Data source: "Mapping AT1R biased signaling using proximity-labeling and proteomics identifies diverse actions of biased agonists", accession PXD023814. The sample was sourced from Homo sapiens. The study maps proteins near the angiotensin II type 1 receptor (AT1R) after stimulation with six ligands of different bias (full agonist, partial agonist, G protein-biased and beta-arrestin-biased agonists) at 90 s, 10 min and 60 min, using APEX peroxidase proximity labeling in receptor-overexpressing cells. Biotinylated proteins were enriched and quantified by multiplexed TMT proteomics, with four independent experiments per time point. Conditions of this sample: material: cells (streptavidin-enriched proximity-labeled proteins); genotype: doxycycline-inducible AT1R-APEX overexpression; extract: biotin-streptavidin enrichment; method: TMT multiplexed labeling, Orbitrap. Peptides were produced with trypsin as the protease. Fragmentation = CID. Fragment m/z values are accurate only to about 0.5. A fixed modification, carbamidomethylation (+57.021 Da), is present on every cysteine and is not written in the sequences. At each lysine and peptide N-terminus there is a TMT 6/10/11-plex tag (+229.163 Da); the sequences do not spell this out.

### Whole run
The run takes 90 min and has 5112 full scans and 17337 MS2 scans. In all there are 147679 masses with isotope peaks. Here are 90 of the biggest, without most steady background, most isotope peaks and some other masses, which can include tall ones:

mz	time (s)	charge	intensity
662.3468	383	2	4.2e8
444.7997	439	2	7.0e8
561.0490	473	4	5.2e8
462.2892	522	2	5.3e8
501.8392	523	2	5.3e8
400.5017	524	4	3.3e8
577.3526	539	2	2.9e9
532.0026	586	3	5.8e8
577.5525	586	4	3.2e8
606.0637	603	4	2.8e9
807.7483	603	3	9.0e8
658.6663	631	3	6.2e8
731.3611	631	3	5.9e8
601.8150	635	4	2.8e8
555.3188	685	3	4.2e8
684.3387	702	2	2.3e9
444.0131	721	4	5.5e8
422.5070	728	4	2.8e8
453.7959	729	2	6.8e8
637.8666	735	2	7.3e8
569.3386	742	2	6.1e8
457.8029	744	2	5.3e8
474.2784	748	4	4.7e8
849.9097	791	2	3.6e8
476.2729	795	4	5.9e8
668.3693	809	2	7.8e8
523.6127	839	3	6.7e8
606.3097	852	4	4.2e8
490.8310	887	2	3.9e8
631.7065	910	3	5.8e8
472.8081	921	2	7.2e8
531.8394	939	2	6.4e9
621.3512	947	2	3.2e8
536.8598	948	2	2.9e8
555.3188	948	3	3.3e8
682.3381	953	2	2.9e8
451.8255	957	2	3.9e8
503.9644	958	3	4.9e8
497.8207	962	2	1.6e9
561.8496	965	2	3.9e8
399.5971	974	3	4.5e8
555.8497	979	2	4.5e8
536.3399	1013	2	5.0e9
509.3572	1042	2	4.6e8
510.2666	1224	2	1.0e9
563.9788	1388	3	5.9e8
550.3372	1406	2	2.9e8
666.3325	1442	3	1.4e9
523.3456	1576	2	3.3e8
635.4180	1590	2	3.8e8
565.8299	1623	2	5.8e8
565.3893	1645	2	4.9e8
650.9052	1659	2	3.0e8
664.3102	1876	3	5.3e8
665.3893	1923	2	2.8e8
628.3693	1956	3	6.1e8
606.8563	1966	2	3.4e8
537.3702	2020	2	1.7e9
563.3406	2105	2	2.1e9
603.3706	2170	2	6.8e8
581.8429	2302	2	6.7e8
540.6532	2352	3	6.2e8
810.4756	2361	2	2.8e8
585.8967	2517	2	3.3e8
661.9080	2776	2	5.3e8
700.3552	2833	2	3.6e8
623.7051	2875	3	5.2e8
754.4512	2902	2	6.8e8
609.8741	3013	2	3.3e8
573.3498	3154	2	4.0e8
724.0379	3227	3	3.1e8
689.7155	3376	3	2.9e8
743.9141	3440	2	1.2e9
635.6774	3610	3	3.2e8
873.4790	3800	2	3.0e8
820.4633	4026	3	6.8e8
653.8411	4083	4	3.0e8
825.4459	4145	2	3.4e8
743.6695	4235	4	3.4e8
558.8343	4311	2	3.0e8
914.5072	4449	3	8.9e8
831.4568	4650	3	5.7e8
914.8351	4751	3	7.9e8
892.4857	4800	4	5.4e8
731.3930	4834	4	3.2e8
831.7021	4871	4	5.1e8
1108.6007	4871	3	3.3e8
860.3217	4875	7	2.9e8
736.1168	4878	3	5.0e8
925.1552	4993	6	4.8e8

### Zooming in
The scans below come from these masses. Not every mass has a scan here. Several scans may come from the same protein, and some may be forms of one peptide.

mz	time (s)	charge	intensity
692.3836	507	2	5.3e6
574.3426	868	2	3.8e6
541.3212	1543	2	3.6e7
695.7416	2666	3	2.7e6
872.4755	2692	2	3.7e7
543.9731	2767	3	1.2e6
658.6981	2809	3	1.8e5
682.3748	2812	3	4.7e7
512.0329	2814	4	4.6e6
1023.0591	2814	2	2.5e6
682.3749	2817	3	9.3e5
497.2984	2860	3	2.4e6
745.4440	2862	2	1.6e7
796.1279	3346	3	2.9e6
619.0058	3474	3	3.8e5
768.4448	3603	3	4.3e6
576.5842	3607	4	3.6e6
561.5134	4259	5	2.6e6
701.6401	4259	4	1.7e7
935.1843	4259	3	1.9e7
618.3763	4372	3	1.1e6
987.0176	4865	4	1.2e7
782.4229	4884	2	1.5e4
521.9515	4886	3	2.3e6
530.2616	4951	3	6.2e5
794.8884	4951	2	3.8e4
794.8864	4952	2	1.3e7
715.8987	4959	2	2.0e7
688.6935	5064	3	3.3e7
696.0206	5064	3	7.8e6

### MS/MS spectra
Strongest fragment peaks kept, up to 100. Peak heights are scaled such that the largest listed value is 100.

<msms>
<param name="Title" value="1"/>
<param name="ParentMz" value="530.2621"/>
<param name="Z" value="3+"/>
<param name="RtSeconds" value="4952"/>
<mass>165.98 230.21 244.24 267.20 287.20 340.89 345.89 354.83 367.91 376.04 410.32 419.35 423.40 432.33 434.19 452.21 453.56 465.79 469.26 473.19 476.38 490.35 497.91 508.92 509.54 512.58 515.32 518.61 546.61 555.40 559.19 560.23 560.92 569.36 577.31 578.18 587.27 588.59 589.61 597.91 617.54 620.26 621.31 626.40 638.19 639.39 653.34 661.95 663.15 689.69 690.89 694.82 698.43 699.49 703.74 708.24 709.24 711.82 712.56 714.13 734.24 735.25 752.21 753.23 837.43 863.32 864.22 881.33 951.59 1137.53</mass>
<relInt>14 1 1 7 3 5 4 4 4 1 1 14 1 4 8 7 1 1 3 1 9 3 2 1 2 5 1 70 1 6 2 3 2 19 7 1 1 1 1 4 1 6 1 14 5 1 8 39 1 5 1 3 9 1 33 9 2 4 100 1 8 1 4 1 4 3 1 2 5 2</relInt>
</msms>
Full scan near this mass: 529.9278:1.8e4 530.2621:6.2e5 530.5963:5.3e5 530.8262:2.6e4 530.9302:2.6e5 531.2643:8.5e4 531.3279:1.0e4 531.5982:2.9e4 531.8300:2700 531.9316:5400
Likeliest peptide: LFSMENWGGATF
Match probability: 90%
Identified fragments: y1 165.98; y2 267.20; y5 452.21; y6 638.19; y7 752.21; b2 490.35; b3 577.31; b4 708.24; b5 837.43; b5^2 419.35; b6 951.59; b6^2 476.38; b7^2 569.36; b8^2 597.91; b9^2 626.40; b10^2 661.95; b11^2 712.56; y5-H2O 434.19; y6-H2O 620.26; y8-H2O 863.32; b11-H2O^2 703.74; b3 13C 578.18; y6-H2O 13C 621.31; b4 13C 709.24; y7 13C 753.23; y8-H2O 13C 864.22

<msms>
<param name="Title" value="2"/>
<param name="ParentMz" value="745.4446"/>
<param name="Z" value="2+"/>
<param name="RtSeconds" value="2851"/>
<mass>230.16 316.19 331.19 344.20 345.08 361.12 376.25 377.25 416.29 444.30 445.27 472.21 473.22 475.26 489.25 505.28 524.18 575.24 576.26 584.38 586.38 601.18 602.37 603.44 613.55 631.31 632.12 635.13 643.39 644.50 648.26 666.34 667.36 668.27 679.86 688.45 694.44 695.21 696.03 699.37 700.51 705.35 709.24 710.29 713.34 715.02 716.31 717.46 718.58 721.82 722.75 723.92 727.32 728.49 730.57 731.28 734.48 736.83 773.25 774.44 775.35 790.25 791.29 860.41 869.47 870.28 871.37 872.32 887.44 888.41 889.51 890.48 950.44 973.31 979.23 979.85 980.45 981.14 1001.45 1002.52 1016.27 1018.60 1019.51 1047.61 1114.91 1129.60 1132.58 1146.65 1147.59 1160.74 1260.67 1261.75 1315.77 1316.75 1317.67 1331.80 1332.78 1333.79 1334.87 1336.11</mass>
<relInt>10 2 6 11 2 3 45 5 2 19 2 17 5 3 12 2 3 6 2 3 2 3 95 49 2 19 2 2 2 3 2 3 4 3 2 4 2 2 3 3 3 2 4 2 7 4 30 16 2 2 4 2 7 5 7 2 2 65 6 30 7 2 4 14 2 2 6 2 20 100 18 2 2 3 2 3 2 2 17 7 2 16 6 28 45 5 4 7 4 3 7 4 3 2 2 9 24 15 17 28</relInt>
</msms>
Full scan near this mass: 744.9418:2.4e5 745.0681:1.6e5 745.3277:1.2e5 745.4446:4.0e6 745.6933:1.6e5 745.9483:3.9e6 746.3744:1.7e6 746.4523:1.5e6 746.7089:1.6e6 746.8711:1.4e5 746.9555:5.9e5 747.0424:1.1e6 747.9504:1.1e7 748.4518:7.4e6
Likeliest peptide: NQMLGDLIK
Match probability: 99%
Identified fragments: y1 376.25; y2 489.25; y3 602.37; y4 717.46; y5 774.44; y6 887.44; y7 1018.60; y8 1146.65; b1 344.20; b2 472.21; b4 716.31; b6 888.41; b7 1001.45; y3-H2O 584.38; y8-NH3 1129.60; b3-NH3 586.38; b6-NH3 871.37; a1 316.19; a3 575.24; a6 860.41; a2 or y6^2 444.30; precursor-H2O^2 736.83; y1 13C 377.25; b2 13C 473.22; y3 13C 603.44; y4 13C 718.58; y5 13C 775.35; b6-NH3 13C 872.32; b6 13C 889.51; b7 13C 1002.52; y7 13C 1019.51; y8 13C 1147.59

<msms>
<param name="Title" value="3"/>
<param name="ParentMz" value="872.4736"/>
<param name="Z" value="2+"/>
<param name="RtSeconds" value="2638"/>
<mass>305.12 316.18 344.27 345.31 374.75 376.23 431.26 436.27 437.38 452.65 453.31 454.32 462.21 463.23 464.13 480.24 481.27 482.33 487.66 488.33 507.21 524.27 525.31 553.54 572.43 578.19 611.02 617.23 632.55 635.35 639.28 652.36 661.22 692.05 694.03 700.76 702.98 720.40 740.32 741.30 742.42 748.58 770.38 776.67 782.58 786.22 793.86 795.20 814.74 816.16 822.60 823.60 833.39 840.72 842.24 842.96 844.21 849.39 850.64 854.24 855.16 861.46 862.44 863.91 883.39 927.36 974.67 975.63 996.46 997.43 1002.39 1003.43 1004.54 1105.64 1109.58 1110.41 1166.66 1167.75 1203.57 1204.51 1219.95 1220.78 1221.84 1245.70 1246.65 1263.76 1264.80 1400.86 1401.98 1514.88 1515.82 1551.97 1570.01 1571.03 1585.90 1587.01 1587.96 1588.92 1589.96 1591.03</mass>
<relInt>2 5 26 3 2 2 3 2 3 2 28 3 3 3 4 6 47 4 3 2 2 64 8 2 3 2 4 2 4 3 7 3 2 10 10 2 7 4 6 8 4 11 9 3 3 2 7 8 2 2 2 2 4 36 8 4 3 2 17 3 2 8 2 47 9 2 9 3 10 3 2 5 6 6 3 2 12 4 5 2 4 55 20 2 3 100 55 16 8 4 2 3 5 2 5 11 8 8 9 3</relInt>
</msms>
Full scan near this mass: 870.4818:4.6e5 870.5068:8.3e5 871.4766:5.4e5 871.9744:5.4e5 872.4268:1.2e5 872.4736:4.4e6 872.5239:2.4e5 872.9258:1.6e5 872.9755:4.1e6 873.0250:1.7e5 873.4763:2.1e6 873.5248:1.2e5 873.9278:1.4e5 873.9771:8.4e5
Likeliest peptide: NHPGLLLMDTTFR
Match probability: 99%
Identified fragments: y4 524.27; y5 639.28; y6 770.38; y7 883.39; y8 996.46; y9 1109.58; y10 1166.66; y11 1263.76; y11^2 632.55; y12 1400.86; b1 344.27; b2 481.27; b4 635.35; b5 748.58; b6 861.46; b7 974.67; b8 1105.64; b9 1220.78; b12 1570.01; y4-NH3 507.21; y11-H2O 1245.70; y11-NH3 1246.65; y12-H2O^2 692.05; b12-H2O 1551.97; a1 316.18; a2 453.31; a5 720.40; precursor-H2O^2 863.91; b2 13C 482.33; y4 13C 525.31; b6 13C 862.44; b7 13C 975.63; y8 13C 997.43; y9 13C 1110.41; y10 13C 1167.75; b9 13C 1221.84; y11 13C 1264.80; y12 13C 1401.98; b12 13C 1571.03

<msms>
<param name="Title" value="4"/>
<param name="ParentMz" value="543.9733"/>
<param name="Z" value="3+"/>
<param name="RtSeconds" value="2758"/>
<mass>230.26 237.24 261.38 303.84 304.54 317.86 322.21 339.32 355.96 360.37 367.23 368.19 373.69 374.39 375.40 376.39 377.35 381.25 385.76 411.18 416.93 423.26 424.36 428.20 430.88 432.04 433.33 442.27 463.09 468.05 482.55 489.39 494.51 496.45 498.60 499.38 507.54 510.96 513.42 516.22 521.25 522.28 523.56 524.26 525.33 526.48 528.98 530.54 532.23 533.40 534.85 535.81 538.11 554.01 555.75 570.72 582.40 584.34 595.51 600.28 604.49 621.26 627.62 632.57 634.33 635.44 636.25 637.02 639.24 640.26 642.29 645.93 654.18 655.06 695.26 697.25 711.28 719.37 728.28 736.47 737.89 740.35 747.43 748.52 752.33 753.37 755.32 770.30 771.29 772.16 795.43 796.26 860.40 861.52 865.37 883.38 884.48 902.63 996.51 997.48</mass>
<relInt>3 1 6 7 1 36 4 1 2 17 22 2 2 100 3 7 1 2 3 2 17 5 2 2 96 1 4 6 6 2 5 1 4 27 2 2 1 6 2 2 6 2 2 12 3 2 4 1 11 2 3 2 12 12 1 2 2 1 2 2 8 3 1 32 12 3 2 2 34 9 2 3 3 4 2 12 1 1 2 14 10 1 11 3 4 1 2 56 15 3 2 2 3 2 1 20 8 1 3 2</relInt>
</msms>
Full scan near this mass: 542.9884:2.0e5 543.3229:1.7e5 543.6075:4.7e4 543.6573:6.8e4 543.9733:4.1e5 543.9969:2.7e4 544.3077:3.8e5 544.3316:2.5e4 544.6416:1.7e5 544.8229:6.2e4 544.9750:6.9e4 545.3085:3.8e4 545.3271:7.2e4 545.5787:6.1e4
Relative to scan 3, the neutral mass is about 114.03 Da lighter. Recurring here: that scan's y4, y5, y6, y7, y8 and y11^2. Shifted by that mass: that scan's b2 to 367.23 (b1 here), b4 to 521.25 (b3 here), b5 to 634.33 (b4 here), b6 to 747.43 (b5 here).
Likeliest peptide: HPGLLLMDTTFR
Match probability: 99%
Identified fragments: y2 322.21; y3 423.26; y4 524.26; y5 639.24; y6 770.30; y6^2 385.76; y7 883.38; y7^2 442.27; y8 996.51; y11^2 632.57; b1 367.23; b3 521.25; b4 634.33; b4^2 317.86; b5 747.43; b5^2 374.39; b6^2 430.88; b7^2 496.45; b8^2 554.01; b9^2 604.49; y5-H2O 621.26; y6-H2O 752.33; precursor-H2O^3 538.11; b1 13C 368.19; y3 13C 424.36; b3 13C 522.28; y4 13C 525.33; b4 13C 635.44; y5 13C 640.26; b5 13C 748.52; y6-H2O 13C 753.37; y6 13C 771.29; y7 13C 884.48; y8 13C 997.48

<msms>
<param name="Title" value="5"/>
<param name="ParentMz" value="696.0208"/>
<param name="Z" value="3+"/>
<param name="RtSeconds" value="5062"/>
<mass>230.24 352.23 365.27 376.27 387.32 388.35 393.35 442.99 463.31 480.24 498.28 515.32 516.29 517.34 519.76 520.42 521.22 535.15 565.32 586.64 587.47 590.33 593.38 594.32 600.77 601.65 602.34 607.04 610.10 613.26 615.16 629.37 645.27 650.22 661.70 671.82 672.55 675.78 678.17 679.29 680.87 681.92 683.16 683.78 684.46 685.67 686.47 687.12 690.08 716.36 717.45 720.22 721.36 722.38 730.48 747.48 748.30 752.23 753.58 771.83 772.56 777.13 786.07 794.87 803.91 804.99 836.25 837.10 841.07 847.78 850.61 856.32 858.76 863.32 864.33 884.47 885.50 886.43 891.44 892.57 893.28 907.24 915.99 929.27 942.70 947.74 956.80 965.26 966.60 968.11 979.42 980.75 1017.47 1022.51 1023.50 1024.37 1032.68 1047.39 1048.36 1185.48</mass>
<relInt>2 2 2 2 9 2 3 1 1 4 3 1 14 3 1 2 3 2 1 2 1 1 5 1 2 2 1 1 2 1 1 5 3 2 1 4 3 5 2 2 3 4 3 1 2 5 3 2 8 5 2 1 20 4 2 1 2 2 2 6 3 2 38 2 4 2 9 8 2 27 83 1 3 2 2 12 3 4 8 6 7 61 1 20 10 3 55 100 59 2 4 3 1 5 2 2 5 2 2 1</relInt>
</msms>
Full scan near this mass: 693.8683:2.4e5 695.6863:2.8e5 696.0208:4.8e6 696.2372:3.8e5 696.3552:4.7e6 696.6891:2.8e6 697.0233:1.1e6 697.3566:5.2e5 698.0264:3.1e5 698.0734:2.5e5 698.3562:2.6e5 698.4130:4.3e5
Likeliest peptide: unassigned

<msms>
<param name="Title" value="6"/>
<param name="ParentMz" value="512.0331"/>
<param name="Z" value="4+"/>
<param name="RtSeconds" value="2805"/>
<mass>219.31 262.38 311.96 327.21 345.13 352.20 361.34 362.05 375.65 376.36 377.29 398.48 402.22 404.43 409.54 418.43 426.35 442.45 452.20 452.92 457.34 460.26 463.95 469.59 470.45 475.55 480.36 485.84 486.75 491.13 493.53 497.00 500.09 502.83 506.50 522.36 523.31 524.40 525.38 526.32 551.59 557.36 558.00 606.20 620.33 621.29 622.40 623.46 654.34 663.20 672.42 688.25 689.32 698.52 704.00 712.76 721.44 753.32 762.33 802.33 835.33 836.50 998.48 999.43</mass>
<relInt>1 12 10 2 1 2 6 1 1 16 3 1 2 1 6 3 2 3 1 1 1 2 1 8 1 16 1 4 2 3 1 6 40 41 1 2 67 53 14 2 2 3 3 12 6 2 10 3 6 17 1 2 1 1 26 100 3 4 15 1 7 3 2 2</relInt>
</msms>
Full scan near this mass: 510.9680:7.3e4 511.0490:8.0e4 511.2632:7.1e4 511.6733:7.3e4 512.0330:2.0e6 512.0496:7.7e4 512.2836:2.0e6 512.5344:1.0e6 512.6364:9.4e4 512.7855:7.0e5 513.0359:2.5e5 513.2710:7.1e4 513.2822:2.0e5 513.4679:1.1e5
Likeliest peptide: AVGYTNYPDNVVFK
Match probability: 99%
Identified fragments: y1 376.36; y2 523.31; y2^2 262.38; y3 622.40; y3^2 311.96; b4 620.33; b7 998.48; b7^2 500.09; b11^2 712.76; b12^2 762.33; y8^2 or b9^2 606.20; y9^2 or b10^2 663.20; y1 13C 377.29; b4 13C 621.29; y3 13C 623.46; b7 13C 999.43

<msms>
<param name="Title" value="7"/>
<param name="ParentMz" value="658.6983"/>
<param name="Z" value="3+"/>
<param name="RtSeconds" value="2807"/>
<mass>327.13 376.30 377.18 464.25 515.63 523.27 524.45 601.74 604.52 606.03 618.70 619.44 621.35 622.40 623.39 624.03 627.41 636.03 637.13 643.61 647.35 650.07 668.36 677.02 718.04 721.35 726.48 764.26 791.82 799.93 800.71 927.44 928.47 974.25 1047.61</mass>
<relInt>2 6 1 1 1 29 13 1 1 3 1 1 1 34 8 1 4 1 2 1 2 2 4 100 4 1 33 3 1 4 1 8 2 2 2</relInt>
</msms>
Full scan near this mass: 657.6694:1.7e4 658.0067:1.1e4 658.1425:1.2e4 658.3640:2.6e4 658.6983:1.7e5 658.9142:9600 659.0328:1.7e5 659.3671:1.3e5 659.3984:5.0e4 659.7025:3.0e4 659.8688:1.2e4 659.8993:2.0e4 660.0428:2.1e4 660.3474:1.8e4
Against scan 6, this peptide measures about 71.03 Da lighter. The peaks in common include that scan's y1, y2 and y3. Moved by the same mass, divided by the ion's charge: that scan's b7 to 927.44 (b6 here), b11^2 to 677.02 (b10^2 here), b12^2 to 726.48 (b11^2 here).
Likeliest peptide: VGYTNYPDNVVFK
Match probability: 99%
Identified fragments: y1 376.30; y2 523.27; y3 622.40; y7 1047.61; y8^2 606.03; b5 764.26; b6 927.44; b9^2 627.41; b10^2 677.02; b11^2 726.48; b12^2 799.93; y1 13C 377.18; y3 13C 623.39; b6 13C 928.47

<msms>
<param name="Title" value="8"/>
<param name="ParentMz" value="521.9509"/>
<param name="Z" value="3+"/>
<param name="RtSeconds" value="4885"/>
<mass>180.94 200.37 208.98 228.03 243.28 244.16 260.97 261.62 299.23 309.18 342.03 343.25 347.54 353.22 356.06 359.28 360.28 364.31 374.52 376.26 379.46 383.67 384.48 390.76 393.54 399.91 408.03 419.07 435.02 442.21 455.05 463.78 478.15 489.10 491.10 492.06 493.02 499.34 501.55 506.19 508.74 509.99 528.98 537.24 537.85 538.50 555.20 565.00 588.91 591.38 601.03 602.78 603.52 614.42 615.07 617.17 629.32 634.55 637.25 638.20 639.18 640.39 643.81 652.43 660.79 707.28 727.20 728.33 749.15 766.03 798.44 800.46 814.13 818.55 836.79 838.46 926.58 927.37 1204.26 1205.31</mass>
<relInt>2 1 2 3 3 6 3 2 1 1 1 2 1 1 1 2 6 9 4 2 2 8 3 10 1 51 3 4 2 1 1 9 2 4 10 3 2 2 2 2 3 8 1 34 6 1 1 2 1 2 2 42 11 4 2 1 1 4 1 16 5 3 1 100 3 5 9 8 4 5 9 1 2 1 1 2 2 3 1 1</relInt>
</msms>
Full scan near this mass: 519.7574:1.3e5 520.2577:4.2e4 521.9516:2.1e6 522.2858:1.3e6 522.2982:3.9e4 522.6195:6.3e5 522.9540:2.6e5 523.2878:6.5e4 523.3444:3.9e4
Likeliest peptide: IVGDLAQFMVQN
Match probability: 90%
Identified fragments: y2 260.97; y3 360.28; y4 491.10; y5 638.20; b4 614.42; b5 727.20; b5^2 364.31; b6 798.44; b6^2 399.91; b7^2 463.78; b8^2 537.24; b9^2 602.78; b10^2 652.43; b6-H2O^2 390.76; b11-H2O^2 707.28; y4 13C 492.06; y5 13C 639.18

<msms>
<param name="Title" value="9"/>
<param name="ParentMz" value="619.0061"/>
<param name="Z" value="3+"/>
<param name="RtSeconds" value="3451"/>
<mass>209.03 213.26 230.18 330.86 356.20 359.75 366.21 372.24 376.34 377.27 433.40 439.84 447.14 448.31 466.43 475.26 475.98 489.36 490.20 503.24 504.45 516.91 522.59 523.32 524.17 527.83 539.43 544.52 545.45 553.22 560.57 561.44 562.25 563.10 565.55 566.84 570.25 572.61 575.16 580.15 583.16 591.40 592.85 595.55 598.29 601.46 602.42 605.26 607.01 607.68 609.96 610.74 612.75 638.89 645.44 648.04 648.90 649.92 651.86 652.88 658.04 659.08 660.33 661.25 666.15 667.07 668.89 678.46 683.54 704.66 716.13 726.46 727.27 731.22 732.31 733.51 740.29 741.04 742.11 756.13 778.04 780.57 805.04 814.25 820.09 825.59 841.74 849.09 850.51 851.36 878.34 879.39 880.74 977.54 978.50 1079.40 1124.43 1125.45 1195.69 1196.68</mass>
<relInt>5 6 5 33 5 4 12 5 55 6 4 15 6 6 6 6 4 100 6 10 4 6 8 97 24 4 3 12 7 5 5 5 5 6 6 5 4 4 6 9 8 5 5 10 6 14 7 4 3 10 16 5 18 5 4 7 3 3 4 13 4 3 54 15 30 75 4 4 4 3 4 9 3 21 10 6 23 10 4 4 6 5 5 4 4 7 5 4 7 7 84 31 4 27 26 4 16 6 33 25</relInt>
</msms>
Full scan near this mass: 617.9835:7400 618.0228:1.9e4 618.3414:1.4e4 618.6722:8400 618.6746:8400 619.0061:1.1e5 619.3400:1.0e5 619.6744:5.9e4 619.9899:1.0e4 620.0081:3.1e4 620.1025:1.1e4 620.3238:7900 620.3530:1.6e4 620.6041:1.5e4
Likeliest peptide: AAMYPDVFAHFK
Match probability: 99%
Identified fragments: y1 376.34; y2 523.32; y3 660.33; y3^2 330.86; y4^2 366.21; y8^2 595.55; b2 372.24; b3 503.24; b4 666.15; b8 1124.43; b9 1195.69; b10^2 667.07; b11^2 740.29; a3 475.26; b6^2 or y5^2 439.84; y6^2 or b7^2 489.36; y4 or b11-H2O^2 731.22; y5 or b6 878.34; y6 or b7 977.54; y1 13C 377.27; y2 13C 524.17; y3 13C 661.25; b8 13C 1125.45; b9 13C 1196.68

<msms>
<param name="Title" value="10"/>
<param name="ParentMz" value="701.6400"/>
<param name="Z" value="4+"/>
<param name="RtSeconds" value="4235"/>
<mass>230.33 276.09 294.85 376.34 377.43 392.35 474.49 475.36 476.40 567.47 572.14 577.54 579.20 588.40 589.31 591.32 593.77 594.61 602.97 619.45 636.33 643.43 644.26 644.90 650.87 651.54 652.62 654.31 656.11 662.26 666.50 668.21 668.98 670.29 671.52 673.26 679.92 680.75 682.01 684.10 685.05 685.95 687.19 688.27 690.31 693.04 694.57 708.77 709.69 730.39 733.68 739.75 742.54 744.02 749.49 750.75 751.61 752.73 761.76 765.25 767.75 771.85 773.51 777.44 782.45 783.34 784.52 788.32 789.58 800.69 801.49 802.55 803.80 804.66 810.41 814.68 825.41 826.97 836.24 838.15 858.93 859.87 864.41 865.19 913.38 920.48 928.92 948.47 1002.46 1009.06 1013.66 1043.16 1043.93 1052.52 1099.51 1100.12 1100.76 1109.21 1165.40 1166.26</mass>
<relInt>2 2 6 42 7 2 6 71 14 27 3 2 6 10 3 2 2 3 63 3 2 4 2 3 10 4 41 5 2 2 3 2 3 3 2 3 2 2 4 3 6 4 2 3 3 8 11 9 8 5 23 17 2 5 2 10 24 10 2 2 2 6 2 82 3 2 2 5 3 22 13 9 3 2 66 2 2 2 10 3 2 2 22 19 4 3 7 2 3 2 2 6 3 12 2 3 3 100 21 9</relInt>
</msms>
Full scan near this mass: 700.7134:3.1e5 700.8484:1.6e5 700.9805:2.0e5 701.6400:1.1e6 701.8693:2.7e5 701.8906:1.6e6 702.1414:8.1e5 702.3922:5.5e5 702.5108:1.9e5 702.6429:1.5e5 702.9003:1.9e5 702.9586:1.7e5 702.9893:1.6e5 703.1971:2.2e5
Likeliest peptide: LDNASAFQGAVISPHYDSLLVK
Match probability: 99%
Identified fragments: y1 376.34; y2 475.36; y3 588.40; y9^2 650.87; y10^2 694.57; y11^2 750.75; y12^2 800.69; y13^2 836.24; y14^2 864.41; b4 643.43; b5 730.39; b7 948.47; b9^2 567.47; b11^2 652.62; b12^2 708.77; y1 13C 377.43; y2 13C 476.40; y3 13C 589.31; b4 13C 644.26

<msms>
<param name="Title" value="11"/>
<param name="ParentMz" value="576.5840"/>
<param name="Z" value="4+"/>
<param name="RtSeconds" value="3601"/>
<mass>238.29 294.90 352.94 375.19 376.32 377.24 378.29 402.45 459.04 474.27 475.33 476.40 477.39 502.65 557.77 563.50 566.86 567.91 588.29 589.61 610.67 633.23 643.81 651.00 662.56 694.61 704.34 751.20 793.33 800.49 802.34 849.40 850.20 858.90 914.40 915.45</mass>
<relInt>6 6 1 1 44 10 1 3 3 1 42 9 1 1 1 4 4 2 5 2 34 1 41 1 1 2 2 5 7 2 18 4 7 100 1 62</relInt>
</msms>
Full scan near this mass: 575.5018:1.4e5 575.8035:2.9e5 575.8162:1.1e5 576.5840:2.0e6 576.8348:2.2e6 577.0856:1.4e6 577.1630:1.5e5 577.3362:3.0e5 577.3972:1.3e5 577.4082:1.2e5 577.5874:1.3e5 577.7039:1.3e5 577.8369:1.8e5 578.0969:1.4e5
Compared with scan 10, this peptide measures about 500.22 Da lighter. The peaks in common include that scan's y1, y2, y3, y10^2, y11^2 and y12^2.
Likeliest peptide: AFQGAVISPHYDSLLVK
Match probability: 99%
Identified fragments: y1 376.32; y2 475.33; y2^2 238.29; y3 588.29; y3^2 294.90; y10^2 694.61; y11^2 751.20; y12^2 800.49; b5 704.34; b13^2 802.34; b14^2 858.90; b15^2 915.45; b14-H2O^2 849.40; y1 13C 377.24; y2 13C 476.40

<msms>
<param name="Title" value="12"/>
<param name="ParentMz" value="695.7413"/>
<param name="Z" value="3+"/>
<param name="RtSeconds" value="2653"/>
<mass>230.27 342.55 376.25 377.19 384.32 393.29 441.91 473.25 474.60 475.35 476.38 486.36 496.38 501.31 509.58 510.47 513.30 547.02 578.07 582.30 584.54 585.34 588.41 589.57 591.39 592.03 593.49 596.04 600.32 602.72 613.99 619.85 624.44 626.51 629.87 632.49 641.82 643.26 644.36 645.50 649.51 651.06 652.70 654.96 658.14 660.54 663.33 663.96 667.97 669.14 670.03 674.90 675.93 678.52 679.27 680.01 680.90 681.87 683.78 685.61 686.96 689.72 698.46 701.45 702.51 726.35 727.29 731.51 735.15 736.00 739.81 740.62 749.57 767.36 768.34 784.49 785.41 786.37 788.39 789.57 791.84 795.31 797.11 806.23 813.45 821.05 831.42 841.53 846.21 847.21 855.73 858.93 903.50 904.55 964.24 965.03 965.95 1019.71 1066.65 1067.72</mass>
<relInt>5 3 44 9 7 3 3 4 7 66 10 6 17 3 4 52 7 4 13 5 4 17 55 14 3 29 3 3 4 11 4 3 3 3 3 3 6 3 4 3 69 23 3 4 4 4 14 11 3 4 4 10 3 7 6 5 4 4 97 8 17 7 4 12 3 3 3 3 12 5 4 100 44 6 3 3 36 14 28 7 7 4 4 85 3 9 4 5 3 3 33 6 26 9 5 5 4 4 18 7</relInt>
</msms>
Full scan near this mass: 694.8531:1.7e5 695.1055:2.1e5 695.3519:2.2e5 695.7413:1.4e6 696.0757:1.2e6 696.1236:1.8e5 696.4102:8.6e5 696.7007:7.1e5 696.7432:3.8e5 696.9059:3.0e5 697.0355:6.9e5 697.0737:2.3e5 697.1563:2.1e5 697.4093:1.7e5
Against scan 11, the neutral mass is about 218.10 Da lighter. The peaks in common include that scan's y1, y2 and y3. Moved by the same mass, divided by the ion's charge: scan 11's b5 to 486.36 (b3 here), b14^2 to 749.57 (b12^2 here), b15^2 to 806.23 (b13^2 here).
Likeliest peptide: QGAVISPHYDSLLVK
Match probability: 99%
Identified fragments: y1 376.25; y2 475.35; y3 588.41; y4 701.45; y5 788.39; y6 903.50; y7 1066.65; y8^2 602.72; y9^2 651.06; b3 486.36; b4 585.34; b5 698.46; b6 785.41; b8^2 510.47; b9^2 592.03; b10^2 649.51; b12^2 749.57; b13^2 806.23; b14^2 855.73; b11-H2O^2 683.78; y1 13C 377.19; y2 13C 476.38; y3 13C 589.57; y4 13C 702.51; b6 13C 786.37; y5 13C 789.57; y6 13C 904.55; y7 13C 1067.72

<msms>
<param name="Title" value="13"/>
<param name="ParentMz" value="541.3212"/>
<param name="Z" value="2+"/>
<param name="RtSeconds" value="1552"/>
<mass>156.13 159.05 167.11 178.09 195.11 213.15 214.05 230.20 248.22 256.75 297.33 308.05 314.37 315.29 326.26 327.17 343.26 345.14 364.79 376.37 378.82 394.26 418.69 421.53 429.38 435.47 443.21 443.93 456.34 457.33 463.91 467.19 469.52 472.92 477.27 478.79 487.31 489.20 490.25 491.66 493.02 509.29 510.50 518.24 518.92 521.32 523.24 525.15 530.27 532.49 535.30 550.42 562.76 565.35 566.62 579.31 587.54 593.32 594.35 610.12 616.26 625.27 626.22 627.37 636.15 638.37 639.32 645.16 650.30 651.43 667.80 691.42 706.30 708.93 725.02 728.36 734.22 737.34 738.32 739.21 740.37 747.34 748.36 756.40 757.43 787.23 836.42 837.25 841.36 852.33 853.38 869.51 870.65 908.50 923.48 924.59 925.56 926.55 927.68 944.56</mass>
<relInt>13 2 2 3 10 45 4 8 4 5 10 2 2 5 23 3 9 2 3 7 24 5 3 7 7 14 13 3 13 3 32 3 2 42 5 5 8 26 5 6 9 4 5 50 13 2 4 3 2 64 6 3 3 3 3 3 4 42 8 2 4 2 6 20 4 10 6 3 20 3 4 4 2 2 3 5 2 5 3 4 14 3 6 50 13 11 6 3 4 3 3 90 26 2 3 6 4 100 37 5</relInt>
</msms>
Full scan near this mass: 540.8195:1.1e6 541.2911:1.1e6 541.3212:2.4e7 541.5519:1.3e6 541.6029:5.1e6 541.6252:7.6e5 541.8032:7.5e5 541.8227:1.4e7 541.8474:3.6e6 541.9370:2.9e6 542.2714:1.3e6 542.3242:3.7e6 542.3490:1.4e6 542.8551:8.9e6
Likeliest peptide: LLHYLGH
Match probability: 99%
Identified fragments: y1 156.13; y2 213.15; y3 326.26; y4 489.20; y5 626.22; b1 343.26; b2 456.34; b3 593.32; b4 756.40; b4^2 378.82; b5 869.51; b5^2 435.47; b6 926.55; b6^2 463.91; y2-H2O 195.11; b6-H2O 908.50; a1 315.29; a3 565.35; precursor-H2O^2 532.49; b2 13C 457.33; y4 13C 490.25; b3 13C 594.35; b4 13C 757.43; b5 13C 870.65; b6 13C 927.68

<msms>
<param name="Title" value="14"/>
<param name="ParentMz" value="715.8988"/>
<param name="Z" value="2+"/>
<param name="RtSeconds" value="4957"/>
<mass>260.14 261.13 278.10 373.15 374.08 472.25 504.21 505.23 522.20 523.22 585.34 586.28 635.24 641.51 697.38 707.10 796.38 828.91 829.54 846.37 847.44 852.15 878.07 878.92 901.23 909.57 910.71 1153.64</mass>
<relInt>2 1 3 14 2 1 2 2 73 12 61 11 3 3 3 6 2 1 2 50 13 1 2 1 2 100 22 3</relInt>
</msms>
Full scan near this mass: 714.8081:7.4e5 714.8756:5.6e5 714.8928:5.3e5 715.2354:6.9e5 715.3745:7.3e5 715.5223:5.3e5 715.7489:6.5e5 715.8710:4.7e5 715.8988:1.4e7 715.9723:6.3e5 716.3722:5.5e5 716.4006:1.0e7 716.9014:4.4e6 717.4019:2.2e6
Likeliest peptide: ELIPNIPFQM
Match probability: 99%
Identified fragments: y2 278.10; y4 522.20; y5 635.24; y7 846.37; b2 472.25; b3 585.34; b5 796.38; b6 909.57; b8 1153.64; y2-H2O 260.14; y4-H2O 504.21; precursor-H2O^2 707.10; y4 13C 523.22; b3 13C 586.28; y7 13C 847.44; b6 13C 910.71

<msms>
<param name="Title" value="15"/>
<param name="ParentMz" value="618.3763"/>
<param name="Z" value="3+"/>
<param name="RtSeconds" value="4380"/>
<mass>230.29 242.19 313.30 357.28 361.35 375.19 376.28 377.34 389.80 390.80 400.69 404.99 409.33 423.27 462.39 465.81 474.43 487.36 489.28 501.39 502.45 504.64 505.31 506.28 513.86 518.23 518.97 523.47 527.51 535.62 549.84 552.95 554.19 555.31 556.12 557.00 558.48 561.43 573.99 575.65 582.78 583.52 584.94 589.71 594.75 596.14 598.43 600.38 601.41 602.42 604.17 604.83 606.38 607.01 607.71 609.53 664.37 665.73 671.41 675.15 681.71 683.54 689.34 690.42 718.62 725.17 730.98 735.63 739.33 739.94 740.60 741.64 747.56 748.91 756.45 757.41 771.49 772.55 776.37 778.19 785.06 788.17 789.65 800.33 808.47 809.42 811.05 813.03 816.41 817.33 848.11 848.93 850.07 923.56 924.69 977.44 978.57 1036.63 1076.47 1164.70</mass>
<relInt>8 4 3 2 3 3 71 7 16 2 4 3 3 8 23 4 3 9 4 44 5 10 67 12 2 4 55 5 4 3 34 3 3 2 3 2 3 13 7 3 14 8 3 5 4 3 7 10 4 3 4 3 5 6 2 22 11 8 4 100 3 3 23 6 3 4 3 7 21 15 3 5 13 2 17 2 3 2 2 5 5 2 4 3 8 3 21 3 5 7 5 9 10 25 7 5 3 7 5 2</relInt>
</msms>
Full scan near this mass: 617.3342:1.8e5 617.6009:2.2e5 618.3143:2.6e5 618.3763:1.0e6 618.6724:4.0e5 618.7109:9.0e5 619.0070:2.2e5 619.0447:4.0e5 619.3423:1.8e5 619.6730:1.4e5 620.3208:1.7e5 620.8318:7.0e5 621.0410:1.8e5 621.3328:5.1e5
Likeliest peptide: ASLPPLDLQALEK
Match probability: 99%
Identified fragments: y1 376.28; y2 505.31; y4 689.34; y6^2 465.81; y7^2 523.47; b3 501.39; b4 598.43; b6 808.47; b7 923.56; b7^2 462.39; b8 1036.63; b8^2 518.97; b9 1164.70; b9^2 582.78; b11^2 675.15; b12^2 739.33; y2-H2O 487.36; y3-H2O 600.38; y4-H2O 671.41; b10-H2O^2 609.53; y1 13C 377.34; b3 13C 502.45; y2 13C 506.28; y4 13C 690.42; b6 13C 809.42; b7 13C 924.69

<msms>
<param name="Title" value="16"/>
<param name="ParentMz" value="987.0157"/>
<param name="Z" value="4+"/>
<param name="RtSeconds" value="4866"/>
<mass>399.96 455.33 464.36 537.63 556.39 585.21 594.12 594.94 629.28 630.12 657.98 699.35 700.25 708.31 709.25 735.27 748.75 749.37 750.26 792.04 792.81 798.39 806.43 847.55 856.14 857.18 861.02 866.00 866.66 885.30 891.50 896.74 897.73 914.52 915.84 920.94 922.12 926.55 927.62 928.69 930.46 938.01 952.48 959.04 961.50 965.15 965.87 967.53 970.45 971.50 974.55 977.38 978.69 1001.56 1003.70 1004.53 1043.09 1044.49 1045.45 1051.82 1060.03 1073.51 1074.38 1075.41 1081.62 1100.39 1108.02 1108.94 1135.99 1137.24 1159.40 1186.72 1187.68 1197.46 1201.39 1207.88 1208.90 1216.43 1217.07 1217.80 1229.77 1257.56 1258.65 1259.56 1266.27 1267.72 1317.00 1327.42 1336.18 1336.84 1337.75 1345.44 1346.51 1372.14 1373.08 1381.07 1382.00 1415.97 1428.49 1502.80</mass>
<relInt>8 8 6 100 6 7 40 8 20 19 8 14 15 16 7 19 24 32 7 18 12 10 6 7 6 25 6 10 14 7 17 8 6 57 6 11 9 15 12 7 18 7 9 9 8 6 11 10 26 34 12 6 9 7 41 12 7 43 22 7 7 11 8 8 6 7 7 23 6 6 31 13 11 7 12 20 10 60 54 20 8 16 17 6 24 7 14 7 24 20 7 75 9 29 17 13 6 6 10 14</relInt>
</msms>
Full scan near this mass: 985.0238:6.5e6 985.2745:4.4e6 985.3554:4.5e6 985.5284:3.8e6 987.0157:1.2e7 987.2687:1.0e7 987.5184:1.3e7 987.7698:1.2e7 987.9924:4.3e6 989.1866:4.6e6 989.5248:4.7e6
Likeliest peptide: VLNNQQFLAGTVDTQFIDENPELFQLRPAQNR
Match probability: 99%
Identified fragments: y5 585.21; y13^2 792.04; y16^2 970.45; y17^2 1044.49; y18^2 1108.02; y20^2 1216.43; b3 556.39; b5 798.39; b6 926.55; b7 1073.51; b8 1186.72; b8^2 594.12; b11 1415.97; b16^2 1003.70; b17^2 1060.03; b7 13C 1074.38; b8 13C 1187.68

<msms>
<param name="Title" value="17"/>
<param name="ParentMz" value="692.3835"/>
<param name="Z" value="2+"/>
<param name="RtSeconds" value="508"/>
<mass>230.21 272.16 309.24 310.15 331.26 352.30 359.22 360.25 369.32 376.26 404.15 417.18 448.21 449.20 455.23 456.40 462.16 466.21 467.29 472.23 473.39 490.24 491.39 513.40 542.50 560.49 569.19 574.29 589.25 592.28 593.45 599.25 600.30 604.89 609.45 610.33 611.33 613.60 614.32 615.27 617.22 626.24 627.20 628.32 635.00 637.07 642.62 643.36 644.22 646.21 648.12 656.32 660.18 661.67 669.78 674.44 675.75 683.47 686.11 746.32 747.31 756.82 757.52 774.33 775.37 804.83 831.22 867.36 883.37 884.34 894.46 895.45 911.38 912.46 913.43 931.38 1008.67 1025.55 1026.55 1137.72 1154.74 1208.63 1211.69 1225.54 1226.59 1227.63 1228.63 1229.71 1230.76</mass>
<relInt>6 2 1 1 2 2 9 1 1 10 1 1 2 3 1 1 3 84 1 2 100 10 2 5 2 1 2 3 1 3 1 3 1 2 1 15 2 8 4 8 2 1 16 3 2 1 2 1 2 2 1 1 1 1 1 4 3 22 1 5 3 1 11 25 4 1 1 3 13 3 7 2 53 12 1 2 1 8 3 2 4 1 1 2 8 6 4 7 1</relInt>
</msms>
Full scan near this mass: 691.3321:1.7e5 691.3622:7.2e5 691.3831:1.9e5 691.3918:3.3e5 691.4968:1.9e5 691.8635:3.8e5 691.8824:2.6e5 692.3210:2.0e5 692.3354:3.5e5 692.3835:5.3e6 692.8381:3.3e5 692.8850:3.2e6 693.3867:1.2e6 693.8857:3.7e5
Likeliest peptide: EMHFHPK
Match probability: 99%
Identified fragments: y1 376.26; y2 473.39; y3 610.33; y4 757.52; y5 894.46; y6 1025.55; y6^2 513.40; b1 359.22; b2 490.24; b3 627.20; b4 774.33; b5 911.38; y3-H2O 592.28; a2 462.16; a3 599.25; a4 746.32; a5 883.37; precursor-H2O^2 683.47; b1 13C 360.25; b2 13C 491.39; y3-H2O 13C 593.45; y3 13C 611.33; b3 13C 628.32; b4 13C 775.37; y5 13C 895.45; b5 13C 912.46; y6 13C 1026.55

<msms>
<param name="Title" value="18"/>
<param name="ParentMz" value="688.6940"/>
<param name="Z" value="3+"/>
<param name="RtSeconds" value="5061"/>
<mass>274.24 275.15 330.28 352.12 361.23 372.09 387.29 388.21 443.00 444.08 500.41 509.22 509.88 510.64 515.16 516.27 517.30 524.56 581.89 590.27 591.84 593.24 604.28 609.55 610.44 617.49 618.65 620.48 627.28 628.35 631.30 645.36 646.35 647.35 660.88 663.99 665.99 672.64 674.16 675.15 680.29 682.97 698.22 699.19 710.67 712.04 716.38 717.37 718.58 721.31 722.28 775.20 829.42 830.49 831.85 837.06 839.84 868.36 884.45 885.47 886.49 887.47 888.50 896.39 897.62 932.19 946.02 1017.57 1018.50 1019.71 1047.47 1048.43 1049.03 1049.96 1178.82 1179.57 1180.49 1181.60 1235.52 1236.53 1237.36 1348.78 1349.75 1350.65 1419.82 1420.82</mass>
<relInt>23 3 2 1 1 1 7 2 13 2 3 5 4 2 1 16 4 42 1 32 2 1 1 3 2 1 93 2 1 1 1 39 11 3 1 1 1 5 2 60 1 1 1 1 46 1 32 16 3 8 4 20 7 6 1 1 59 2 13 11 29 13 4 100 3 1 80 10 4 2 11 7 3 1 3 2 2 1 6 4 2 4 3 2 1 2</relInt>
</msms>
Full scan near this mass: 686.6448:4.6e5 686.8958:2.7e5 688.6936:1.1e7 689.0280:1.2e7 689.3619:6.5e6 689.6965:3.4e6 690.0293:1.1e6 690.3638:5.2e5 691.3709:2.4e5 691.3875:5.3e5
Likeliest peptide: YSLQYYMGLAEELVR
Match probability: 99%
Identified fragments: y2 274.24; y3 387.29; y4 516.27; y5 645.36; y6 716.38; y7 829.42; y8 886.49; y9 1017.57; y9^2 509.22; y10 1180.49; b4 721.31; b5 884.45; b6 1047.47; b7^2 590.27; b8 1235.52; b8^2 618.65; b9 1348.78; b9^2 675.15; b10^2 710.67; b11^2 775.20; b12^2 839.84; b13^2 896.39; y9-H2O^2 500.41; y3 13C 388.21; y4 13C 517.30; y5 13C 646.35; y6 13C 717.37; b4 13C 722.28; y8 13C 887.47; y9 13C 1018.50; b6 13C 1048.43; y10 13C 1181.60; b8 13C 1236.53; b9 13C 1349.75

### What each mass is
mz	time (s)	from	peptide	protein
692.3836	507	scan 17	EMHFHPK	PC
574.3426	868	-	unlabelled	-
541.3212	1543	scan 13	LLHYLGH	PC
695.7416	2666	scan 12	QGAVISPHYDSLLVK	PC
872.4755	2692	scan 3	NHPGLLLMDTTFR	PC
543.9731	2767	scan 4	HPGLLLMDTTFR	PC
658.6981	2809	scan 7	VGYTNYPDNVVFK	PC
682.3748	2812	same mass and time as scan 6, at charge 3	AVGYTNYPDNVVFK	PC
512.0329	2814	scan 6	AVGYTNYPDNVVFK	PC
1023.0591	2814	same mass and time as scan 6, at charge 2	AVGYTNYPDNVVFK	PC
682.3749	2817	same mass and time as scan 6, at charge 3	AVGYTNYPDNVVFK	PC
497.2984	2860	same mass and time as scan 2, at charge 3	NQMLGDLIK	PC
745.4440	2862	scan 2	NQMLGDLIK	PC
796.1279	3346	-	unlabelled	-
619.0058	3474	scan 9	AAMYPDVFAHFK	PC
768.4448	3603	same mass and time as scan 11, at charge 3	AFQGAVISPHYDSLLVK	PC
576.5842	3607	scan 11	AFQGAVISPHYDSLLVK	PC
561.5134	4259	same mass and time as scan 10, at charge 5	LDNASAFQGAVISPHYDSLLVK	PC
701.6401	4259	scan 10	LDNASAFQGAVISPHYDSLLVK	PC
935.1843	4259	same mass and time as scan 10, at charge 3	LDNASAFQGAVISPHYDSLLVK	PC
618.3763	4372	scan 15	ASLPPLDLQALEK	PC
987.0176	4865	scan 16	VLNNQQFLAGTVDTQFIDENPELFQLRPAQNR	PC
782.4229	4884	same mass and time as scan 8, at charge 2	IVGDLAQFMVQN	PC
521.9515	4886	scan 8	IVGDLAQFMVQN	PC
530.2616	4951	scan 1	LFSMENWGGATF	PC
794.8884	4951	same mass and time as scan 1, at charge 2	LFSMENWGGATF	PC
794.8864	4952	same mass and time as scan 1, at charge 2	LFSMENWGGATF	PC
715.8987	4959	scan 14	ELIPNIPFQM	PC
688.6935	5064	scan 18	YSLQYYMGLAEELVR	PC
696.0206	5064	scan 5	unlabelled	-

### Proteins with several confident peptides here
- Scans 1, 2, 3, 4, 6, 7, 8, 9, 10, 11, 12, 13, 14, 15, 16, 17 and 18: 17 peptides of Pyruvate carboxylase, mitochondrial (PC, P11498). These scans cover residues 407-428, 465-496, 500-506, 559-571, 601-612, 632-641, 648-661, 718-732, 898-906, 913-924, 980-992, 1010-1021 and 1097-1103 of its 1178 residues.